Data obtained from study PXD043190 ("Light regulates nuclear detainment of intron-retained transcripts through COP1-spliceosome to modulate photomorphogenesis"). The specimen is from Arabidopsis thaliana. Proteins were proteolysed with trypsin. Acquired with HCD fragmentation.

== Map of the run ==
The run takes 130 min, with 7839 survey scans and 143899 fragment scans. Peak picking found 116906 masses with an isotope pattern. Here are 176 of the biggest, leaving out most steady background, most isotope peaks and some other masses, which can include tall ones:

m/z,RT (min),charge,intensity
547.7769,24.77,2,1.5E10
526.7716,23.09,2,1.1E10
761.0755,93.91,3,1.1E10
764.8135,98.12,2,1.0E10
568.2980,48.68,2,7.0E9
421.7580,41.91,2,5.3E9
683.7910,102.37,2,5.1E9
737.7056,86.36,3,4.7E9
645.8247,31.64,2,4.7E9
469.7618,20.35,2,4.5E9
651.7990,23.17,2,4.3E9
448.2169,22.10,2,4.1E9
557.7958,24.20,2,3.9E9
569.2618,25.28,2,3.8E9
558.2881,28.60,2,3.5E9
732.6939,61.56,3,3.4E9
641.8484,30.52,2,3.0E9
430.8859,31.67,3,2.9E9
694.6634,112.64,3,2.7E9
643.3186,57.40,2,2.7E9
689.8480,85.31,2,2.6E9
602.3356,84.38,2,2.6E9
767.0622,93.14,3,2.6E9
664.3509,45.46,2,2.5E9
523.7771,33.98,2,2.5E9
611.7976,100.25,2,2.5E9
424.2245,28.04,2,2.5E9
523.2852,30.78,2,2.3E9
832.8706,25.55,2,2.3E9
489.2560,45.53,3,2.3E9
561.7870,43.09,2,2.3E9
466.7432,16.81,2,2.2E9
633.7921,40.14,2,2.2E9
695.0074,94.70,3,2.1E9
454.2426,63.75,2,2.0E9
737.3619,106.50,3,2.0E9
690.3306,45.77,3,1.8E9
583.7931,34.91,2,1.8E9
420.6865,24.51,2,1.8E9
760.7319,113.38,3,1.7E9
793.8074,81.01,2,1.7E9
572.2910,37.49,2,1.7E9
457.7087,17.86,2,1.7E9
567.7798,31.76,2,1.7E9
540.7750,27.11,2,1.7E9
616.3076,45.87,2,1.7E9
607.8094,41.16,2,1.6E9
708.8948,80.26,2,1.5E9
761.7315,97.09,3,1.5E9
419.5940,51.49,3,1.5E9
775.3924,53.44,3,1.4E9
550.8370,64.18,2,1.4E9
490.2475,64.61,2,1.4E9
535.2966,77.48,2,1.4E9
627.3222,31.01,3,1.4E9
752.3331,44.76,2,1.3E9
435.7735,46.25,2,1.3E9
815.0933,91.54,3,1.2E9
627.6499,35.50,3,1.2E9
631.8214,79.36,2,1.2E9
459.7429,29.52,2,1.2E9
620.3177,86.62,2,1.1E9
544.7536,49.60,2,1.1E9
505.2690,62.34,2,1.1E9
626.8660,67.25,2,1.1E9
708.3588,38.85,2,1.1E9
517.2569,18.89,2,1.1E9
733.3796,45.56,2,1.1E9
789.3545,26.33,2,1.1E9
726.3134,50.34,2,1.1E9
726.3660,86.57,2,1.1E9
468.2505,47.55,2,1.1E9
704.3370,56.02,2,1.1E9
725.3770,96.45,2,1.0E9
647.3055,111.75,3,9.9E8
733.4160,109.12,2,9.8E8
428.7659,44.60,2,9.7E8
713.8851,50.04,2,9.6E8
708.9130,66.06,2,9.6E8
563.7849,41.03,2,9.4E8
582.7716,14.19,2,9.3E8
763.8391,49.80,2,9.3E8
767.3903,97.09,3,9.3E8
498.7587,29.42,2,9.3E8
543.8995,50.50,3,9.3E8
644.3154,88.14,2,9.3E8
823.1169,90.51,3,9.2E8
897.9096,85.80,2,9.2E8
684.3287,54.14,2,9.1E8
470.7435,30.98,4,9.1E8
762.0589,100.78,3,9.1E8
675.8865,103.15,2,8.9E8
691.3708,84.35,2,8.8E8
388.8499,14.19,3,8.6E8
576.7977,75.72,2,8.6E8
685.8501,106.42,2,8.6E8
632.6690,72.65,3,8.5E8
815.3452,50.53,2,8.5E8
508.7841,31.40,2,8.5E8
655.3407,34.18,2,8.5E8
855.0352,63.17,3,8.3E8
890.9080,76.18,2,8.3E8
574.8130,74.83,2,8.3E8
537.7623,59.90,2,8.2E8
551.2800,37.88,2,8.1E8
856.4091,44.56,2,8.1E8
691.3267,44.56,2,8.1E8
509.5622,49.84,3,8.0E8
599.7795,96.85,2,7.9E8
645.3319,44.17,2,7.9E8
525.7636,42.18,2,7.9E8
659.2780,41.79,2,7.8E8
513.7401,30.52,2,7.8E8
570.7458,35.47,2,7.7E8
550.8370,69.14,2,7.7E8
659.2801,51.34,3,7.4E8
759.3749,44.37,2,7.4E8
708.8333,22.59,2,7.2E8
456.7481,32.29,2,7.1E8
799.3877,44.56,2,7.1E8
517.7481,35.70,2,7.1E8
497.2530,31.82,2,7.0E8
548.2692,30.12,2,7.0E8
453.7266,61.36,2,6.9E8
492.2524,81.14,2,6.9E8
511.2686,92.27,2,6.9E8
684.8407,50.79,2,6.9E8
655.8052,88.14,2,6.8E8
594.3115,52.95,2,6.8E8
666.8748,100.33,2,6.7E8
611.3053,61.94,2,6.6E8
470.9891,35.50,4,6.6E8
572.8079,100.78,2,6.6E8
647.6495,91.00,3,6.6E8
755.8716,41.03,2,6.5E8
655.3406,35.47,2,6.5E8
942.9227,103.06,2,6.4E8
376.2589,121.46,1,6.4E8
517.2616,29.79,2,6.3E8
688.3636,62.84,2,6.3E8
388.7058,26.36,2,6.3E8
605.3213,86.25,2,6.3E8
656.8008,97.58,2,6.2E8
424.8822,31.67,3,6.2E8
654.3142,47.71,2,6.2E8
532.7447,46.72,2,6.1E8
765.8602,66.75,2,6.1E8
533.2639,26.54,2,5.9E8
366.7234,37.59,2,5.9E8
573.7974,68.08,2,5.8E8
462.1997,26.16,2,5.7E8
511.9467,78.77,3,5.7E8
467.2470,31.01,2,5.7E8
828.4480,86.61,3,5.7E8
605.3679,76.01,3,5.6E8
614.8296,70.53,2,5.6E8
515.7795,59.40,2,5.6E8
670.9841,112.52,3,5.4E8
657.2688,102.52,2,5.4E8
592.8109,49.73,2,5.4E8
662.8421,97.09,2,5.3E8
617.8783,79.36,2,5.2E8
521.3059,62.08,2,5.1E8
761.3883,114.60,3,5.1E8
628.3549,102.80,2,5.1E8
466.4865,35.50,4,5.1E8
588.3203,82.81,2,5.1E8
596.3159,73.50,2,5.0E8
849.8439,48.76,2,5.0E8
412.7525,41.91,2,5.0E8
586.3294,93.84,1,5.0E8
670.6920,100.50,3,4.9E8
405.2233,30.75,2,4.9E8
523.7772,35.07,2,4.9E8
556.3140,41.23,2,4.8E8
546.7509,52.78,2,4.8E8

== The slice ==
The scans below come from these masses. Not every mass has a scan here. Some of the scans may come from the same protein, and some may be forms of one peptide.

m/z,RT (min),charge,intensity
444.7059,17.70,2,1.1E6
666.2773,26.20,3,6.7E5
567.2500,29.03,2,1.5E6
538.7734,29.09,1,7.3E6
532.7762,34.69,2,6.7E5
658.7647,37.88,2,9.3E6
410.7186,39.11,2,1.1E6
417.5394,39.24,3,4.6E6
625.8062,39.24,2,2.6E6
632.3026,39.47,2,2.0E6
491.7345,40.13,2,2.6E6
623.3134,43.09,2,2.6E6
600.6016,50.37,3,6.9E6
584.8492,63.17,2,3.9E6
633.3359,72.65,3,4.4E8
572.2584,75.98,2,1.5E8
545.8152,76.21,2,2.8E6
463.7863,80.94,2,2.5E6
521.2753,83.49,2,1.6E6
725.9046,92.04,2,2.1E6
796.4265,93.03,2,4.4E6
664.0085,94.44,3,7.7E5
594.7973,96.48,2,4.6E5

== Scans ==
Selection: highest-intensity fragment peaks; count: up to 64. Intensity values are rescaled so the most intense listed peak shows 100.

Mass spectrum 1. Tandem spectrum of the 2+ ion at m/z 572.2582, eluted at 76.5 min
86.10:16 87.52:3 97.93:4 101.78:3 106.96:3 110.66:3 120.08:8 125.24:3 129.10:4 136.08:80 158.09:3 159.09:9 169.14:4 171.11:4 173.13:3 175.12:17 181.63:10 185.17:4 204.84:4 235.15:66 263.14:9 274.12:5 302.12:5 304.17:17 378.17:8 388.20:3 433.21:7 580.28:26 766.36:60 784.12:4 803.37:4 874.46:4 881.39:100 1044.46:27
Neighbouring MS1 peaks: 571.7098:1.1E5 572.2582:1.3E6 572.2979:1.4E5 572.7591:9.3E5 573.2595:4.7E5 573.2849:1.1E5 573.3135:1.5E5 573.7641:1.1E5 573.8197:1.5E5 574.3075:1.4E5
Best candidate: VYDWFEER
Match probability: 99%
From: Cytochrome b6 (petB, P56773)
Fragment ions: {"175.12": "y1", "304.17": "y2", "433.21": "y3", "580.28": "y4", "766.36": "y5", "881.39": "y6", "1044.46": "y7", "263.14": "b2", "378.17": "b3", "158.09": "y1-NH3", "235.15": "a2", "274.12": "DW-CO internal", "302.12": "DW internal", "120.08": "imm. F", "136.08": "imm. Y", "159.09": "imm. W"}

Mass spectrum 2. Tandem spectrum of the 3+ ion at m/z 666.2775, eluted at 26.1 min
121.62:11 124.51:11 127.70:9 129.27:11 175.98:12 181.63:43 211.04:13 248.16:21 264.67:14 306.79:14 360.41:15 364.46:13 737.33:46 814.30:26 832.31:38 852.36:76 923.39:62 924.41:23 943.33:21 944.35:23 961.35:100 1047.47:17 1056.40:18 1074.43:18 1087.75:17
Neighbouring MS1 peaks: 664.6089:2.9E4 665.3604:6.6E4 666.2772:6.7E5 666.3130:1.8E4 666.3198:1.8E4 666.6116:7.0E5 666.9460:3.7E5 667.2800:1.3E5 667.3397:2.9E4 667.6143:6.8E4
Best candidate: ENSRDDDELADASDSETK
Match probability: 90%
From: Ribonuclease J (RNJ, Q84W56)
Fragment ions: {"248.16": "y2", "737.33": "y7", "852.36": "y8", "923.39": "y9", "832.31": "b7", "961.35": "b8", "1074.43": "b9", "814.30": "b7-H2O", "943.33": "b8-H2O", "1056.40": "b9-H2O"}

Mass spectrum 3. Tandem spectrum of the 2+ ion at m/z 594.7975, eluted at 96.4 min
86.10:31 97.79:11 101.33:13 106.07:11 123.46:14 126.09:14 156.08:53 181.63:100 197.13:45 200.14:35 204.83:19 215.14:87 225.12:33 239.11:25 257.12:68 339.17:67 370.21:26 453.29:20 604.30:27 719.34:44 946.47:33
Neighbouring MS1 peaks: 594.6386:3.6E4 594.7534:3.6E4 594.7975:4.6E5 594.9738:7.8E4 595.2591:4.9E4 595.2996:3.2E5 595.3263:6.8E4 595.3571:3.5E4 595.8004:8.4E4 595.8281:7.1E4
Best candidate: ELNLDSFITH
Match probability: 99%
From: Alcohol dehydrogenase-like 1 (At1g22430, Q9SK86) (or a close relative)
Fragment ions: {"156.08": "y1", "257.12": "y2", "370.21": "y3", "604.30": "y5", "719.34": "y6", "946.47": "y8", "239.11": "y2-H2O", "225.12": "b2-H2O", "339.17": "b3-H2O", "215.14": "a2", "86.10": "imm. L/I"}

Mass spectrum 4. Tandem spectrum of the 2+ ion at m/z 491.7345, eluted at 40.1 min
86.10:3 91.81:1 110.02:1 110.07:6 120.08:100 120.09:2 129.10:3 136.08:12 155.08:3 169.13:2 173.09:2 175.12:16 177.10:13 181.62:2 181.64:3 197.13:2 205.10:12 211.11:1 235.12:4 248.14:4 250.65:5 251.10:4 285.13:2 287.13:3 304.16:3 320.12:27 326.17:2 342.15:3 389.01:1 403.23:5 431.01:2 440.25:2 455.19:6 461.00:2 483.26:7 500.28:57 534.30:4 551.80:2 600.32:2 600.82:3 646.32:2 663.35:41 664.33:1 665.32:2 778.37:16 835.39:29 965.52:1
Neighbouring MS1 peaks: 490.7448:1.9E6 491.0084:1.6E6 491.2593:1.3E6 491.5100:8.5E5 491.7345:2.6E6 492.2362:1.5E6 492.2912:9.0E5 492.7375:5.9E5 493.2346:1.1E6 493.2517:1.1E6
Best candidate: FGDYPVER
Match probability: 99%
From: Xyloglucan 6-xylosyltransferase 1 (XXT1, Q9LZJ3) (or a close relative)
Fragment ions: {"175.12": "y1", "304.16": "y2", "403.23": "y3", "500.28": "y4", "250.65": "y4^2", "663.35": "y5", "778.37": "y6", "835.39": "y7", "205.10": "b2", "320.12": "b3", "287.13": "y2-NH3", "483.26": "y4-NH3", "646.32": "y5-NH3", "177.10": "a2", "169.13": "PV-CO internal", "197.13": "PV internal", "326.17": "PVE internal", "120.08": "imm. F", "136.08": "imm. Y"}

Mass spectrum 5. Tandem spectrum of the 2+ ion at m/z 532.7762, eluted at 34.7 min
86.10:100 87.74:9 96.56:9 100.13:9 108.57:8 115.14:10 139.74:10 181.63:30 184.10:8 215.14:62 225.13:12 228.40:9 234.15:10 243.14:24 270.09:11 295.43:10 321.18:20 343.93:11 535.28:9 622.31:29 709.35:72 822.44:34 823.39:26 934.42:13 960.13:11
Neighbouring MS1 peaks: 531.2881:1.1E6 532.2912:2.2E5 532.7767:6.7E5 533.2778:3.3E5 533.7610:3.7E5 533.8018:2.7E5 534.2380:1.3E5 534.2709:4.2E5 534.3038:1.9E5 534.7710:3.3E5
Best candidate: ELLSSDVSSK
Match probability: 99%
From: hypothetical protein (AT9943_LOCUS10913, A0A7G2ELC1)
Fragment ions: {"234.15": "y2", "321.18": "y3", "535.28": "y5", "622.31": "y6", "709.35": "y7", "822.44": "y8", "243.14": "b2", "225.13": "b2-H2O", "215.14": "a2", "86.10": "imm. L/I"}

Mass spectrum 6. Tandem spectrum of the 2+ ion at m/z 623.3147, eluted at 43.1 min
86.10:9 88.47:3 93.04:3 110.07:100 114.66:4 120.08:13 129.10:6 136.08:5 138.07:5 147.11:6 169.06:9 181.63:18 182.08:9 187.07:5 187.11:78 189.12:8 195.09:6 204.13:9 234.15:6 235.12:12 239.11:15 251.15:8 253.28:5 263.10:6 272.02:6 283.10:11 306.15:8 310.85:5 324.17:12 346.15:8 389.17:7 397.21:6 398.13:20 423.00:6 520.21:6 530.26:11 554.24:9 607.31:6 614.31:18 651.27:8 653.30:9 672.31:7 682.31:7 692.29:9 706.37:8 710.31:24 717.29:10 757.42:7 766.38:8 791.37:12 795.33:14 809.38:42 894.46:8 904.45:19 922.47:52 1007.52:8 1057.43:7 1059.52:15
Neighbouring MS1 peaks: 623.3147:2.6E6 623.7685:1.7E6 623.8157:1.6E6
Best candidate: HTDDAGLVLHPA
Match probability: 75%
Other candidates: other, probability 25%
From: Galactolipid galactosyltransferase SFR2, chloroplastic (SFR2, Q93Y07), if the peptide is right
Fragment ions: {"187.11": "y2", "324.17": "y3", "1007.52": "y10", "239.11": "b2", "710.31": "b7", "809.38": "b8", "922.47": "b9", "1059.52": "b10", "530.26": "b10^2", "306.15": "y3-H2O", "692.29": "b7-H2O", "791.37": "b8-H2O", "904.45": "b9-H2O", "682.31": "a7", "894.46": "a9", "614.31": "precursor-H2O^2", "187.07": "DA internal", "235.12": "HP internal", "251.15": "LH internal", "86.10": "imm. L/I", "110.07": "imm. H"}

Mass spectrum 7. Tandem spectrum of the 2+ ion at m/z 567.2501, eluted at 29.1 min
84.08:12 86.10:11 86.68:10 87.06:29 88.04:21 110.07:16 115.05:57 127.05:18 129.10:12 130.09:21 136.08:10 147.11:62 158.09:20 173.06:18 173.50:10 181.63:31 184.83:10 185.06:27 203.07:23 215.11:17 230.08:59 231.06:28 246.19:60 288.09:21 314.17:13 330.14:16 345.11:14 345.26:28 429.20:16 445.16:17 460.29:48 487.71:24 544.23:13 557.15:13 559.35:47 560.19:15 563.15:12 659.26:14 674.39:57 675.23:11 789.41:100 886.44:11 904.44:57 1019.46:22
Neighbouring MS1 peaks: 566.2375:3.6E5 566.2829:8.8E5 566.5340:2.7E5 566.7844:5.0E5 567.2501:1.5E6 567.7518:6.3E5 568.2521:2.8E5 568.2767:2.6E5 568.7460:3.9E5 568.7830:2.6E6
Best candidate: GGDDDDVDVVK
Match probability: 99%
From: a variant or close relative of Ubiquitin carboxyl-terminal hydrolase 26 (AT9943_LOCUS13164, A0A7G2ESJ4)
Fragment ions: {"147.11": "y1", "246.19": "y2", "345.26": "y3", "460.29": "y4", "559.35": "y5", "674.39": "y6", "789.41": "y7", "904.44": "y8", "1019.46": "y9", "115.05": "b2", "230.08": "b3", "345.11": "b4", "129.10": "y1-H2O", "130.09": "y1-NH3", "886.44": "y8-H2O", "557.15": "b6-H2O", "87.06": "a2", "203.07": "DD-CO internal", "215.11": "DV internal", "231.06": "DD internal", "288.09": "GDD internal", "314.17": "VDV internal", "330.14": "DDV internal", "429.20": "DVDV internal", "445.16": "DDDV internal", "84.08": "imm. K-NH3", "88.04": "imm. D"}

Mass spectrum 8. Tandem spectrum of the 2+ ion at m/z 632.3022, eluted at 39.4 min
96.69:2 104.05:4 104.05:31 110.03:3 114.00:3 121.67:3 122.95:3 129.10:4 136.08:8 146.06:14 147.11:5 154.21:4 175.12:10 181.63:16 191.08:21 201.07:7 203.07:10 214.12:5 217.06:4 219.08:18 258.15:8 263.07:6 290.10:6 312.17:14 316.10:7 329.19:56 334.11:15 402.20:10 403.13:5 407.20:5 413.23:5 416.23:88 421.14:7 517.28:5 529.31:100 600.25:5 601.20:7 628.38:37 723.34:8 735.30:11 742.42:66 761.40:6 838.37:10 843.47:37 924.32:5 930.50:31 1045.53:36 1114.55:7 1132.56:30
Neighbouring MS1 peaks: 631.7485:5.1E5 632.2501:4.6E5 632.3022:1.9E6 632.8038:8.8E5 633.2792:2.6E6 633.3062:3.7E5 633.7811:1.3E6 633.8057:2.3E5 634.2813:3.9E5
Best candidate: MSDSTNVLSPGR
Match probability: 99%
From: Ribonuclease J (RNJ, Q84W56)
Fragment ions: {"175.12": "y1", "329.19": "y3", "416.23": "y4", "529.31": "y5", "628.38": "y6", "742.42": "y7", "843.47": "y8", "930.50": "y9", "1045.53": "y10", "1132.56": "y11", "219.08": "b2", "334.11": "b3", "421.14": "b4", "735.30": "b7", "312.17": "y3-NH3", "413.23": "y8-H2O^2", "1114.55": "y11-H2O", "201.07": "b2-H2O", "316.10": "b3-H2O", "403.13": "b4-H2O", "191.08": "a2", "203.07": "SD internal", "214.12": "NV internal", "290.10": "SDS internal", "104.05": "imm. M"}

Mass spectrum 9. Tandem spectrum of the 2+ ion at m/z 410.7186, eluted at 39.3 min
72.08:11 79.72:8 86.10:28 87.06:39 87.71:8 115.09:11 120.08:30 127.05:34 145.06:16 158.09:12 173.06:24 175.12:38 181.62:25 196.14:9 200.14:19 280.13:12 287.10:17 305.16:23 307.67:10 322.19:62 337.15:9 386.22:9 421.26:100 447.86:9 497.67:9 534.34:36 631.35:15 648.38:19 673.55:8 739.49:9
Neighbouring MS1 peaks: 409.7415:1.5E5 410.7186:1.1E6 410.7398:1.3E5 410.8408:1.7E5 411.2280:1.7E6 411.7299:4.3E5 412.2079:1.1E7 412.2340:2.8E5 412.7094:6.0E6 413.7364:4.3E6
Best candidate: GDNIVFR
Match probability: 99%
From: AP-4 complex subunit mu (AP4M, Q9SB50)
Fragment ions: {"175.12": "y1", "322.19": "y2", "421.26": "y3", "534.34": "y4", "648.38": "y5", "173.06": "b2", "287.10": "b3", "158.09": "y1-NH3", "305.16": "y2-NH3", "631.35": "y5-NH3", "145.06": "a2", "72.08": "imm. V", "86.10": "imm. L/I", "87.06": "imm. N", "120.08": "imm. F"}

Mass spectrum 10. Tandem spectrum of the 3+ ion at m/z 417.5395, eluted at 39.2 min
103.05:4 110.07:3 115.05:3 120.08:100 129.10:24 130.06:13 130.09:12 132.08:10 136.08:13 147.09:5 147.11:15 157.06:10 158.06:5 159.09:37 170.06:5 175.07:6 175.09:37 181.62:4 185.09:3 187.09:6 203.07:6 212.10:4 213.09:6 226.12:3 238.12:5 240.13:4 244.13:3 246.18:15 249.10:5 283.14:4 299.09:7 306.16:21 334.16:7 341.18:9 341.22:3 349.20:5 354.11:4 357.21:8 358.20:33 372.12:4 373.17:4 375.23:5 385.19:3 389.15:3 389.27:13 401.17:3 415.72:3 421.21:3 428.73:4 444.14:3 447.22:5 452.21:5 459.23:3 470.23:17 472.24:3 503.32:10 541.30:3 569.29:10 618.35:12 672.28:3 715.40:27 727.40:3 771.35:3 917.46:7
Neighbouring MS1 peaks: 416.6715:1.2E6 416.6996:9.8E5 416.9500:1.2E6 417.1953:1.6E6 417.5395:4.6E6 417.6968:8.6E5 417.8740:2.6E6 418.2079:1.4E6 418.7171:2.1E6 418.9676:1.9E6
Best candidate: FWSDPDKEVK
Match probability: 99%
From: Galactolipid galactosyltransferase SFR2, chloroplastic (SFR2, Q93Y07)
Fragment ions: {"147.11": "y1", "246.18": "y2", "375.23": "y3", "503.32": "y4", "618.35": "y5", "715.40": "y6", "358.20": "y6^2", "415.72": "y7^2", "917.46": "y8", "459.23": "y8^2", "334.16": "b2", "129.10": "y1-H2O", "130.09": "y1-NH3", "357.21": "y3-H2O", "349.20": "y6-H2O^2", "306.16": "a2", "175.07": "SD-CO internal", "185.09": "DP-CO internal", "203.07": "SD internal", "213.09": "DP internal", "244.13": "DK internal", "341.18": "PDK internal", "373.17": "DKE internal", "389.15": "WSD internal", "470.23": "PDKE internal", "472.24": "DKEV internal", "569.29": "PDKEV internal", "120.08": "imm. F", "159.09": "imm. W"}

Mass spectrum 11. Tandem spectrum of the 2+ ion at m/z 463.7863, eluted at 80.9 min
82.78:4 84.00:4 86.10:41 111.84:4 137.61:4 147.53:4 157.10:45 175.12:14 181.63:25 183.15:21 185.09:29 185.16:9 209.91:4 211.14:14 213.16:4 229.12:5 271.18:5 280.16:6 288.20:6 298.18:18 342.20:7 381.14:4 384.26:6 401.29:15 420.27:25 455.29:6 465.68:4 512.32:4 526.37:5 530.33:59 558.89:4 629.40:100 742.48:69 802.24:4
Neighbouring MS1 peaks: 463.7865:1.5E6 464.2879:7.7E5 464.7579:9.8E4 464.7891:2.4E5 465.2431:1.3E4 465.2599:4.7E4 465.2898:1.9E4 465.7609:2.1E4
Best candidate: SPLVELLR
Match probability: 99%
From: Cytochrome b6 (petB, P56773)
Fragment ions: {"175.12": "y1", "288.20": "y2", "401.29": "y3", "530.33": "y4", "629.40": "y5", "742.48": "y6", "420.27": "y7^2", "185.09": "b2", "298.18": "b3", "271.18": "y2-NH3", "384.26": "y3-NH3", "512.32": "y4-H2O", "280.16": "b3-H2O", "157.10": "a2", "183.15": "PL-CO internal", "185.16": "LV-CO internal", "211.14": "PL internal", "213.16": "LV internal", "229.12": "VE internal", "342.20": "LVE internal", "86.10": "imm. L/I"}

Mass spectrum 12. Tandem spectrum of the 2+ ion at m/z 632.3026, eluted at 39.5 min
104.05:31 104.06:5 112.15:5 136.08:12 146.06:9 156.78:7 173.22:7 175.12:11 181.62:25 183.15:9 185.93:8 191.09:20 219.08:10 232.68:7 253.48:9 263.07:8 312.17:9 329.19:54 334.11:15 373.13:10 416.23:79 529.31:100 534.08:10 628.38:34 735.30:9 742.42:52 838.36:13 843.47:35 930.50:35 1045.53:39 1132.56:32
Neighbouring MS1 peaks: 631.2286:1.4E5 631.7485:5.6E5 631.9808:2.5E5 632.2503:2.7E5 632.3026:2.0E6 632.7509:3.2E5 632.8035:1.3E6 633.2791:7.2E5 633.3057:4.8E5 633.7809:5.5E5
The same precursor as scan 8 and at about the same time. The peaks in common include that scan's y4, y5, y6, y7, y8, y9, y10 and y11.
Best candidate: MSDSTNVLSPGR
Match probability: 99%
From: Ribonuclease J (RNJ, Q84W56)
Fragment ions: {"175.12": "y1", "329.19": "y3", "416.23": "y4", "529.31": "y5", "628.38": "y6", "742.42": "y7", "843.47": "y8", "930.50": "y9", "1045.53": "y10", "1132.56": "y11", "219.08": "b2", "334.11": "b3", "735.30": "b7", "312.17": "y3-NH3", "191.09": "a2", "104.05": "imm. M"}

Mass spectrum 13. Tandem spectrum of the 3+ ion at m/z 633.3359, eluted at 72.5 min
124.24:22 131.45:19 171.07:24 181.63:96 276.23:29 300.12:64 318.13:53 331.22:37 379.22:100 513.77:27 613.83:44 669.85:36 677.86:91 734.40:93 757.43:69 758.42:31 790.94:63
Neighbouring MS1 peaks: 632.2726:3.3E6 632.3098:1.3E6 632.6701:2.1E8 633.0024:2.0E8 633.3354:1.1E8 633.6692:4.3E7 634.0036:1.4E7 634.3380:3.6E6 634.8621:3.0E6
Best candidate: TSEIIQSLGPDPTLDRR
Match probability: 90%
From: Ubiquitin carboxyl-terminal hydrolase 26 (AT9943_LOCUS13164, A0A7G2ESJ4)
Fragment ions: {"331.22": "y2", "757.43": "y6", "379.22": "y6^2", "513.77": "y9^2", "613.83": "y11^2", "677.86": "y12^2", "734.40": "y13^2", "790.94": "y14^2", "318.13": "b3", "300.12": "b3-H2O"}

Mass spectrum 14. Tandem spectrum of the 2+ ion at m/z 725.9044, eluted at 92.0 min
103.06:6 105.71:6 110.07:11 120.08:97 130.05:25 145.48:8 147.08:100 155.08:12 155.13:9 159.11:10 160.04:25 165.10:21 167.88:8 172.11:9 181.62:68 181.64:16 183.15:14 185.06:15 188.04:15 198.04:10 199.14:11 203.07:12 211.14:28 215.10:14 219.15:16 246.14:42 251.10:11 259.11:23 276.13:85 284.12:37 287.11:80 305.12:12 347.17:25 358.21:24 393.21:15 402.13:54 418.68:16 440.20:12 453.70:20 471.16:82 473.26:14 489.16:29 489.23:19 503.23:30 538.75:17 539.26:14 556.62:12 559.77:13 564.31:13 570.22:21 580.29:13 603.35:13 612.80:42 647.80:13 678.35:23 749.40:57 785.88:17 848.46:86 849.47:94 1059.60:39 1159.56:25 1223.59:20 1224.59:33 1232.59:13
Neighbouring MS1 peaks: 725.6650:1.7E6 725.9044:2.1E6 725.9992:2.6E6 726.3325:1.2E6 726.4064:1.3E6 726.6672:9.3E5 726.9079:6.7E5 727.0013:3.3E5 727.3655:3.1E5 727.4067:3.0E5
Best candidate: VVIDHNAVPIFVQ
Match probability: 99%
From: Importin subunit alpha-1 (IMPA1, Q96321)
Fragment ions: {"147.08": "y1", "246.14": "y2", "393.21": "y3", "603.35": "y5", "199.14": "b2", "564.31": "b5", "678.35": "b6", "749.40": "b7", "848.46": "b8", "473.26": "b9^2", "130.05": "y1-NH3", "358.21": "PIF internal", "110.07": "imm. H", "120.08": "imm. F"}

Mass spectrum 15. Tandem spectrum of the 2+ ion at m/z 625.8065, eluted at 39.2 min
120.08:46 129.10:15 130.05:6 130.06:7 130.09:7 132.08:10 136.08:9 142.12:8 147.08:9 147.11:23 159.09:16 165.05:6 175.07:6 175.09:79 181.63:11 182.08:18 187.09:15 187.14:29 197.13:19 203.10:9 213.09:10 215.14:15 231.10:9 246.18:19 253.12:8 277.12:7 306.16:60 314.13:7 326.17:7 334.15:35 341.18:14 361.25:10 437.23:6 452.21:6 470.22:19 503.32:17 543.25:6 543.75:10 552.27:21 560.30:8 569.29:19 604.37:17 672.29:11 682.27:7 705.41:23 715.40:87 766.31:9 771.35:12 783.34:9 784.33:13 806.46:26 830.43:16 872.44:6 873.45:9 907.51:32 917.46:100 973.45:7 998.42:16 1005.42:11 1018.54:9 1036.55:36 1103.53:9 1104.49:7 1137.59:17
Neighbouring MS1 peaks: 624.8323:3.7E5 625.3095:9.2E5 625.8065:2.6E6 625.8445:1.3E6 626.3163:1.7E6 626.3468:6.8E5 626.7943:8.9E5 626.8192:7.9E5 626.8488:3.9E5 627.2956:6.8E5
Same neutral mass as scan 10, in a different charge state and at about the same time. The peaks in common include scan 10's b2, y1, y2, y4, y6 and y8.
Best candidate: FWSDPDKEVK
Match probability: 99%
From: Galactolipid galactosyltransferase SFR2, chloroplastic (SFR2, Q93Y07)
Fragment ions: {"147.11": "y1", "246.18": "y2", "503.32": "y4", "715.40": "y6", "830.43": "y7", "917.46": "y8", "1103.53": "y9", "552.27": "y9^2", "334.15": "b2", "1005.42": "b8", "1104.49": "b9", "129.10": "y1-H2O", "130.09": "y1-NH3", "306.16": "a2", "213.09": "DP internal", "341.18": "PDK internal", "470.22": "PDKE internal", "569.29": "PDKEV internal", "120.08": "imm. F", "159.09": "imm. W"}

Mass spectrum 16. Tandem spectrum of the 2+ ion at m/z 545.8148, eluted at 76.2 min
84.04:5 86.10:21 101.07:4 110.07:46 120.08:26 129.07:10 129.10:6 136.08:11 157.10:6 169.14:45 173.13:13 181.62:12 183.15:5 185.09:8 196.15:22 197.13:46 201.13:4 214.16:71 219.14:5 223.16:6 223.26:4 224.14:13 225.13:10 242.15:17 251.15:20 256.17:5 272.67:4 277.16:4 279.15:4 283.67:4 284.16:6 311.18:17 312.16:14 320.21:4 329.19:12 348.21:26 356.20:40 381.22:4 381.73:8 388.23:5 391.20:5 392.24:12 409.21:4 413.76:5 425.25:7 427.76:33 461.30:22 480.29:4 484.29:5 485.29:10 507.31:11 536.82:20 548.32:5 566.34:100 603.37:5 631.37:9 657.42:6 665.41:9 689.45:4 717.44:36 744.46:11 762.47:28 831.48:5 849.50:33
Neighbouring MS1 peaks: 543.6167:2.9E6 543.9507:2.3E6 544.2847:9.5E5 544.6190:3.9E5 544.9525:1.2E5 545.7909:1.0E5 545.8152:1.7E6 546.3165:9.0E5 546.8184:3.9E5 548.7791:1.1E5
Best candidate: QISPVPIHLS
Match probability: 99%
From: Phragmoplastin DRP1E (DRP1E, Q9FNX5)
Fragment ions: {"219.14": "y2", "356.20": "y3", "566.34": "y5", "283.67": "y5^2", "665.41": "y6", "762.47": "y7", "381.73": "y7^2", "849.50": "y8", "425.25": "y8^2", "242.15": "b2", "329.19": "b3", "201.13": "y2-H2O", "548.32": "y5-H2O", "744.46": "y7-H2O", "831.48": "y8-H2O", "224.14": "b2-H2O", "225.13": "b2-NH3", "311.18": "b3-H2O", "312.16": "b3-NH3", "409.21": "b4-NH3", "507.31": "b5-H2O", "717.44": "b7-H2O", "427.76": "b8-H2O^2", "484.29": "b9-H2O^2", "101.07": "a1", "214.16": "a2", "536.82": "precursor-H2O^2", "157.10": "SP-CO internal", "169.14": "PV-CO internal", "185.09": "SP internal", "197.13": "PV internal", "223.16": "IH-CO internal", "251.15": "IH internal", "284.16": "SPV internal", "348.21": "PIH internal", "381.22": "SPVP internal", "461.30": "PIHL internal", "657.42": "PVPIHL internal", "84.04": "imm. Q-NH3", "86.10": "imm. L/I", "110.07": "imm. H"}

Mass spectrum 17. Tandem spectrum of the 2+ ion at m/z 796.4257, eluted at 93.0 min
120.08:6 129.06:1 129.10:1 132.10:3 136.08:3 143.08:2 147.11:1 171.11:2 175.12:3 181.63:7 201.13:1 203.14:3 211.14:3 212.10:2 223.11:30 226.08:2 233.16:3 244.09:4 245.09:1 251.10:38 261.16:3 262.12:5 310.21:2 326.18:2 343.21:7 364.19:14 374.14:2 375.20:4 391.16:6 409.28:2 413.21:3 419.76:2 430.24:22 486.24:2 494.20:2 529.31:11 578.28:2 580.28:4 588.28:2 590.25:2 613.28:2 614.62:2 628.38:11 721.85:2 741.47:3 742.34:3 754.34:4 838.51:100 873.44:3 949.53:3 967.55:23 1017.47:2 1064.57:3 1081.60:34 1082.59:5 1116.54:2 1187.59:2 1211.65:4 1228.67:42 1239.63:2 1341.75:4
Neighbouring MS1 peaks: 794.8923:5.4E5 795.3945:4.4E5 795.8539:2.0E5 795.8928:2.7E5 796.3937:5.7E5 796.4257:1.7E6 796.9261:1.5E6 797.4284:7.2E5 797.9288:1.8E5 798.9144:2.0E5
Best candidate: SYIFNEPIVVSPAR
Match probability: 99%
From: AP-4 complex subunit mu (AP4M, Q9SB50)
Fragment ions: {"175.12": "y1", "343.21": "y3", "430.24": "y4", "529.31": "y5", "628.38": "y6", "741.47": "y7", "838.51": "y8", "419.76": "y8^2", "967.55": "y9", "1081.60": "y10", "1228.67": "y11", "1341.75": "y12", "251.10": "b2", "364.19": "b3", "754.34": "b6", "326.18": "y3-NH3", "413.21": "y4-NH3", "1064.57": "y10-NH3", "1211.65": "y11-NH3", "223.11": "a2", "211.14": "PI internal", "226.08": "NE-H2O internal", "233.16": "IF-CO internal", "244.09": "NE internal", "261.16": "IF internal", "262.12": "FN internal", "310.21": "PIV internal", "375.20": "IFN internal", "391.16": "FNE internal", "409.28": "PIVV internal", "120.08": "imm. F", "136.08": "imm. Y"}

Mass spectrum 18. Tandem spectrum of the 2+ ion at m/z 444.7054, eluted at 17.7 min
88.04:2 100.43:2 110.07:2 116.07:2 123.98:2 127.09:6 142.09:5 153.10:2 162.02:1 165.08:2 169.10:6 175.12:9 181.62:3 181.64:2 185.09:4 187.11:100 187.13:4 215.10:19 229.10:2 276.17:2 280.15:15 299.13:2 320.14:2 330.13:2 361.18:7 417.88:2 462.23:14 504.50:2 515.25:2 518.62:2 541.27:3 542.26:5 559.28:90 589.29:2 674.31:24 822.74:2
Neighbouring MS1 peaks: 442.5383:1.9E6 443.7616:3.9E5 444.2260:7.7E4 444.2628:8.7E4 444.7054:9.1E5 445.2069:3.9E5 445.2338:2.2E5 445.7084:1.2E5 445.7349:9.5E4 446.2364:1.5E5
Best candidate: DVDPTGER
Match probability: 98%
From: Phragmoplastin DRP1E (DRP1E, Q9FNX5)
Fragment ions: {"175.12": "y1", "361.18": "y3", "462.23": "y4", "559.28": "y5", "280.15": "y5^2", "674.31": "y6", "215.10": "b2", "330.13": "b3", "541.27": "y5-H2O", "542.26": "y5-NH3", "88.04": "a1", "187.11": "a2"}

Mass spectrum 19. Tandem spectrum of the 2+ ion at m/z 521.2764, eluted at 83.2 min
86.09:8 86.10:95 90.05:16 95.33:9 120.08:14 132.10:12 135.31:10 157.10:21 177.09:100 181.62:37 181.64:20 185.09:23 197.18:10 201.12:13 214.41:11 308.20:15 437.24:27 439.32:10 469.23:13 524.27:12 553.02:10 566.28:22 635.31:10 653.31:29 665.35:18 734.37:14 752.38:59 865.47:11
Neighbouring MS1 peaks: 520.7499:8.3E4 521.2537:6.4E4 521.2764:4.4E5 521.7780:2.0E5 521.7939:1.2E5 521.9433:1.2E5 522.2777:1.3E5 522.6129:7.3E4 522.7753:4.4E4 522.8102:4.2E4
Best candidate: SPPIEEVISA
Match probability: 99%
From: Importin subunit alpha-1 (IMPA1, Q96321)
Fragment ions: {"90.05": "y1", "177.09": "y2", "185.09": "b2", "524.27": "b5", "653.31": "b6", "752.38": "b7", "865.47": "b8", "635.31": "b6-H2O", "734.37": "b7-H2O", "157.10": "a2", "201.12": "IS internal", "308.20": "PPI internal", "437.24": "PPIE internal", "566.28": "PPIEE internal", "665.35": "PPIEEV internal", "86.10": "imm. L/I"}

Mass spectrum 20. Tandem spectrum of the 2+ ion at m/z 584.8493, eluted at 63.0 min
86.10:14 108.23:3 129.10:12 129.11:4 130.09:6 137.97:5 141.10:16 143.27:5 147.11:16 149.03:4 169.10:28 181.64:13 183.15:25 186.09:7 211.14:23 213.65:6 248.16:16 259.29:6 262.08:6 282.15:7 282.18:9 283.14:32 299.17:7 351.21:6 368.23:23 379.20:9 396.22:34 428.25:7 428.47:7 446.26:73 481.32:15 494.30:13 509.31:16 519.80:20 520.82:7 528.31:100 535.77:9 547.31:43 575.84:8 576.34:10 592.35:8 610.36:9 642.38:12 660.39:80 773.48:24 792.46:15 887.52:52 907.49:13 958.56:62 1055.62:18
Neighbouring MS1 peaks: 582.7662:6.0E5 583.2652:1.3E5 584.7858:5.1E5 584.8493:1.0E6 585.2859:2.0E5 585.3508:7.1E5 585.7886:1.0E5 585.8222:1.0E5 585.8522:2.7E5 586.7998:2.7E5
Best candidate: LPANILTPTTK
Match probability: 99%
From: Phosphoribosylaminoimidazole-succinocarboxamide synthase, chloroplastic (PUR7, P38025)
Fragment ions: {"147.11": "y1", "248.16": "y2", "446.26": "y4", "547.31": "y5", "660.39": "y6", "773.48": "y7", "887.52": "y8", "958.56": "y9", "1055.62": "y10", "528.31": "y10^2", "211.14": "b2", "282.18": "b3", "396.22": "b4", "509.31": "b5", "129.10": "y1-H2O", "130.09": "y1-NH3", "428.25": "y4-H2O", "642.38": "y6-H2O", "519.80": "y10-NH3^2", "379.20": "b4-NH3", "183.15": "a2", "368.23": "a4", "481.32": "a5", "576.34": "precursor-NH3^2", "141.10": "PA-CO internal", "169.10": "PA internal", "186.09": "AN internal", "283.14": "PAN internal", "299.17": "ANI internal", "86.10": "imm. L/I"}

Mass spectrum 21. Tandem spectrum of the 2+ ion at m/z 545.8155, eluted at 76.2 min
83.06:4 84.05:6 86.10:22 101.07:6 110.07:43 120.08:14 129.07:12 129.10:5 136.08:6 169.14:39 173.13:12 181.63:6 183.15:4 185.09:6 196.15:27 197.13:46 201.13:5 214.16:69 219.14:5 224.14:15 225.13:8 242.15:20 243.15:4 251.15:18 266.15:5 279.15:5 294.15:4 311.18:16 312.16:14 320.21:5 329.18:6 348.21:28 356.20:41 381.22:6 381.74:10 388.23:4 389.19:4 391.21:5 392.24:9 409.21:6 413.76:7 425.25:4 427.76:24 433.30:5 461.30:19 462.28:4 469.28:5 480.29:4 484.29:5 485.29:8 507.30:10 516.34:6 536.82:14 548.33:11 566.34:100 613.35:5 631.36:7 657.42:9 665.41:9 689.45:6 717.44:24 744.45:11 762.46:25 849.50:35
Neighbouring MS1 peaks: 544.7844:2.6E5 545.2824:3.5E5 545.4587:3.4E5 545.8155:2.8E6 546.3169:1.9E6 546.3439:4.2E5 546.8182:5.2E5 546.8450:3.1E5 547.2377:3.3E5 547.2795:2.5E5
Same precursor as scan 16 and at about the same time. The peaks in common include scan 16's y2, y3, y5, y6, y7, y7^2, y8 and y8^2.
Best candidate: QISPVPIHLS
Match probability: 99%
From: Phragmoplastin DRP1E (DRP1E, Q9FNX5)
Fragment ions: {"219.14": "y2", "356.20": "y3", "469.28": "y4", "566.34": "y5", "665.41": "y6", "762.46": "y7", "381.74": "y7^2", "849.50": "y8", "425.25": "y8^2", "242.15": "b2", "329.18": "b3", "201.13": "y2-H2O", "548.33": "y5-H2O", "744.45": "y7-H2O", "224.14": "b2-H2O", "225.13": "b2-NH3", "311.18": "b3-H2O", "312.16": "b3-NH3", "409.21": "b4-NH3", "507.30": "b5-H2O", "717.44": "b7-H2O", "427.76": "b8-H2O^2", "484.29": "b9-H2O^2", "101.07": "a1", "214.16": "a2", "536.82": "precursor-H2O^2", "169.14": "PV-CO internal", "185.09": "SP internal", "197.13": "PV internal", "251.15": "IH internal", "348.21": "PIH internal", "381.22": "SPVP internal", "461.30": "PIHL internal", "657.42": "PVPIHL internal", "84.05": "imm. Q-NH3", "86.10": "imm. L/I", "110.07": "imm. H"}

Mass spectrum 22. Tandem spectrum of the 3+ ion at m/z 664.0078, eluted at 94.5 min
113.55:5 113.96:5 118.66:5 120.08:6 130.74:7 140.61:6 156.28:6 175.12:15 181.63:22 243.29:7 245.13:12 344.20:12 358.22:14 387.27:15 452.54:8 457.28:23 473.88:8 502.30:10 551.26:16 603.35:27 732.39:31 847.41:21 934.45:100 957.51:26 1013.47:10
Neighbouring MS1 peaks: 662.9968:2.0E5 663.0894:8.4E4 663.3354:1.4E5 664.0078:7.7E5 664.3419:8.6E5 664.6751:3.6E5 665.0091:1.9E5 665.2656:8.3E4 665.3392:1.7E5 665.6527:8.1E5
Best candidate: VPFIVTENGVSDETDVIR
Match probability: 99%
From: Galactolipid galactosyltransferase SFR2, chloroplastic (SFR2, Q93Y07)
Fragment ions: {"175.12": "y1", "387.27": "y3", "502.30": "y4", "603.35": "y5", "732.39": "y6", "847.41": "y7", "934.45": "y8", "344.20": "b3", "457.28": "b4", "957.51": "b9", "245.13": "PF internal", "358.22": "PFI internal", "120.08": "imm. F"}

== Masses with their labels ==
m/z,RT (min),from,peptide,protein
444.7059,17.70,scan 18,DVDPTGER,DRP1E
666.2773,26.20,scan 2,ENSRDDDELADASDSETK,RNJ
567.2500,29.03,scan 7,GGDDDDVDVVK,a variant or close relative of Ubiquitin carboxyl-terminal hydrolase 26 (A0A7G2ESJ4)
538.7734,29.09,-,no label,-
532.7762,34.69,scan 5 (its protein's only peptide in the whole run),ELLSSDVSSK,hypothetical protein (A0A7G2ELC1) (rests on one peptide)
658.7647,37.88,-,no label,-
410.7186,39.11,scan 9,GDNIVFR,AP4M
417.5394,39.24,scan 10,FWSDPDKEVK,SFR2
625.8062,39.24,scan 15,FWSDPDKEVK,SFR2
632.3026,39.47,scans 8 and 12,MSDSTNVLSPGR,RNJ
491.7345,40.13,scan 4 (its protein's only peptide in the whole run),FGDYPVER,XXT1 (or a close relative) (rests on one peptide)
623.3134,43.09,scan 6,HTDDAGLVLHPA (uncertain),"SFR2, if the peptide is right"
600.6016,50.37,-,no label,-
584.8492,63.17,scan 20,LPANILTPTTK,PUR7
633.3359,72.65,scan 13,TSEIIQSLGPDPTLDRR,Ubiquitin carboxyl-terminal hydrolase 26 (A0A7G2ESJ4)
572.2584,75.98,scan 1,VYDWFEER,petB
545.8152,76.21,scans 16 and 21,QISPVPIHLS,DRP1E
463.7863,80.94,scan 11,SPLVELLR,petB
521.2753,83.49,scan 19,SPPIEEVISA,IMPA1
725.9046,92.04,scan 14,VVIDHNAVPIFVQ,IMPA1
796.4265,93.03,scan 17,SYIFNEPIVVSPAR,AP4M
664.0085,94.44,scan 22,VPFIVTENGVSDETDVIR,SFR2
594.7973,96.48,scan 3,ELNLDSFITH,At1g22430 (or a close relative)

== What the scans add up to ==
- Scans 1 and 11: 2 peptides of Cytochrome b6 (petB, P56773). These scans cover residues 4-11 and 163-170 of its 215 residues.
- Scans 2, 8 and 12: 2 peptides of Ribonuclease J (RNJ, Q84W56). These scans cover residues 297-308 and 793-810 of its 911 residues.
- Scans 7 and 13: 2 peptides of Ubiquitin carboxyl-terminal hydrolase 26 (AT9943_LOCUS13164, A0A7G2ESJ4) or of its close relatives.
- Scans 9 and 17: 2 peptides of AP-4 complex subunit mu (AP4M, Q9SB50). These scans cover residues 13-19 and 135-148 of its 451 residues.
- Scans 10, 15 and 22: 2 peptides of Galactolipid galactosyltransferase SFR2, chloroplastic (SFR2, Q93Y07). These scans cover residues 153-162 and 423-440 of its 622 residues. Scan 6 may belong here too.
- Scans 14 and 19: 2 peptides of Importin subunit alpha-1 (IMPA1, Q96321). These scans cover residues 105-114 and 153-165 of its 532 residues.
- Scans 16, 18 and 21: 2 peptides of Phragmoplastin DRP1E (DRP1E, Q9FNX5). These scans cover residues 126-135 and 204-211 of its 624 residues.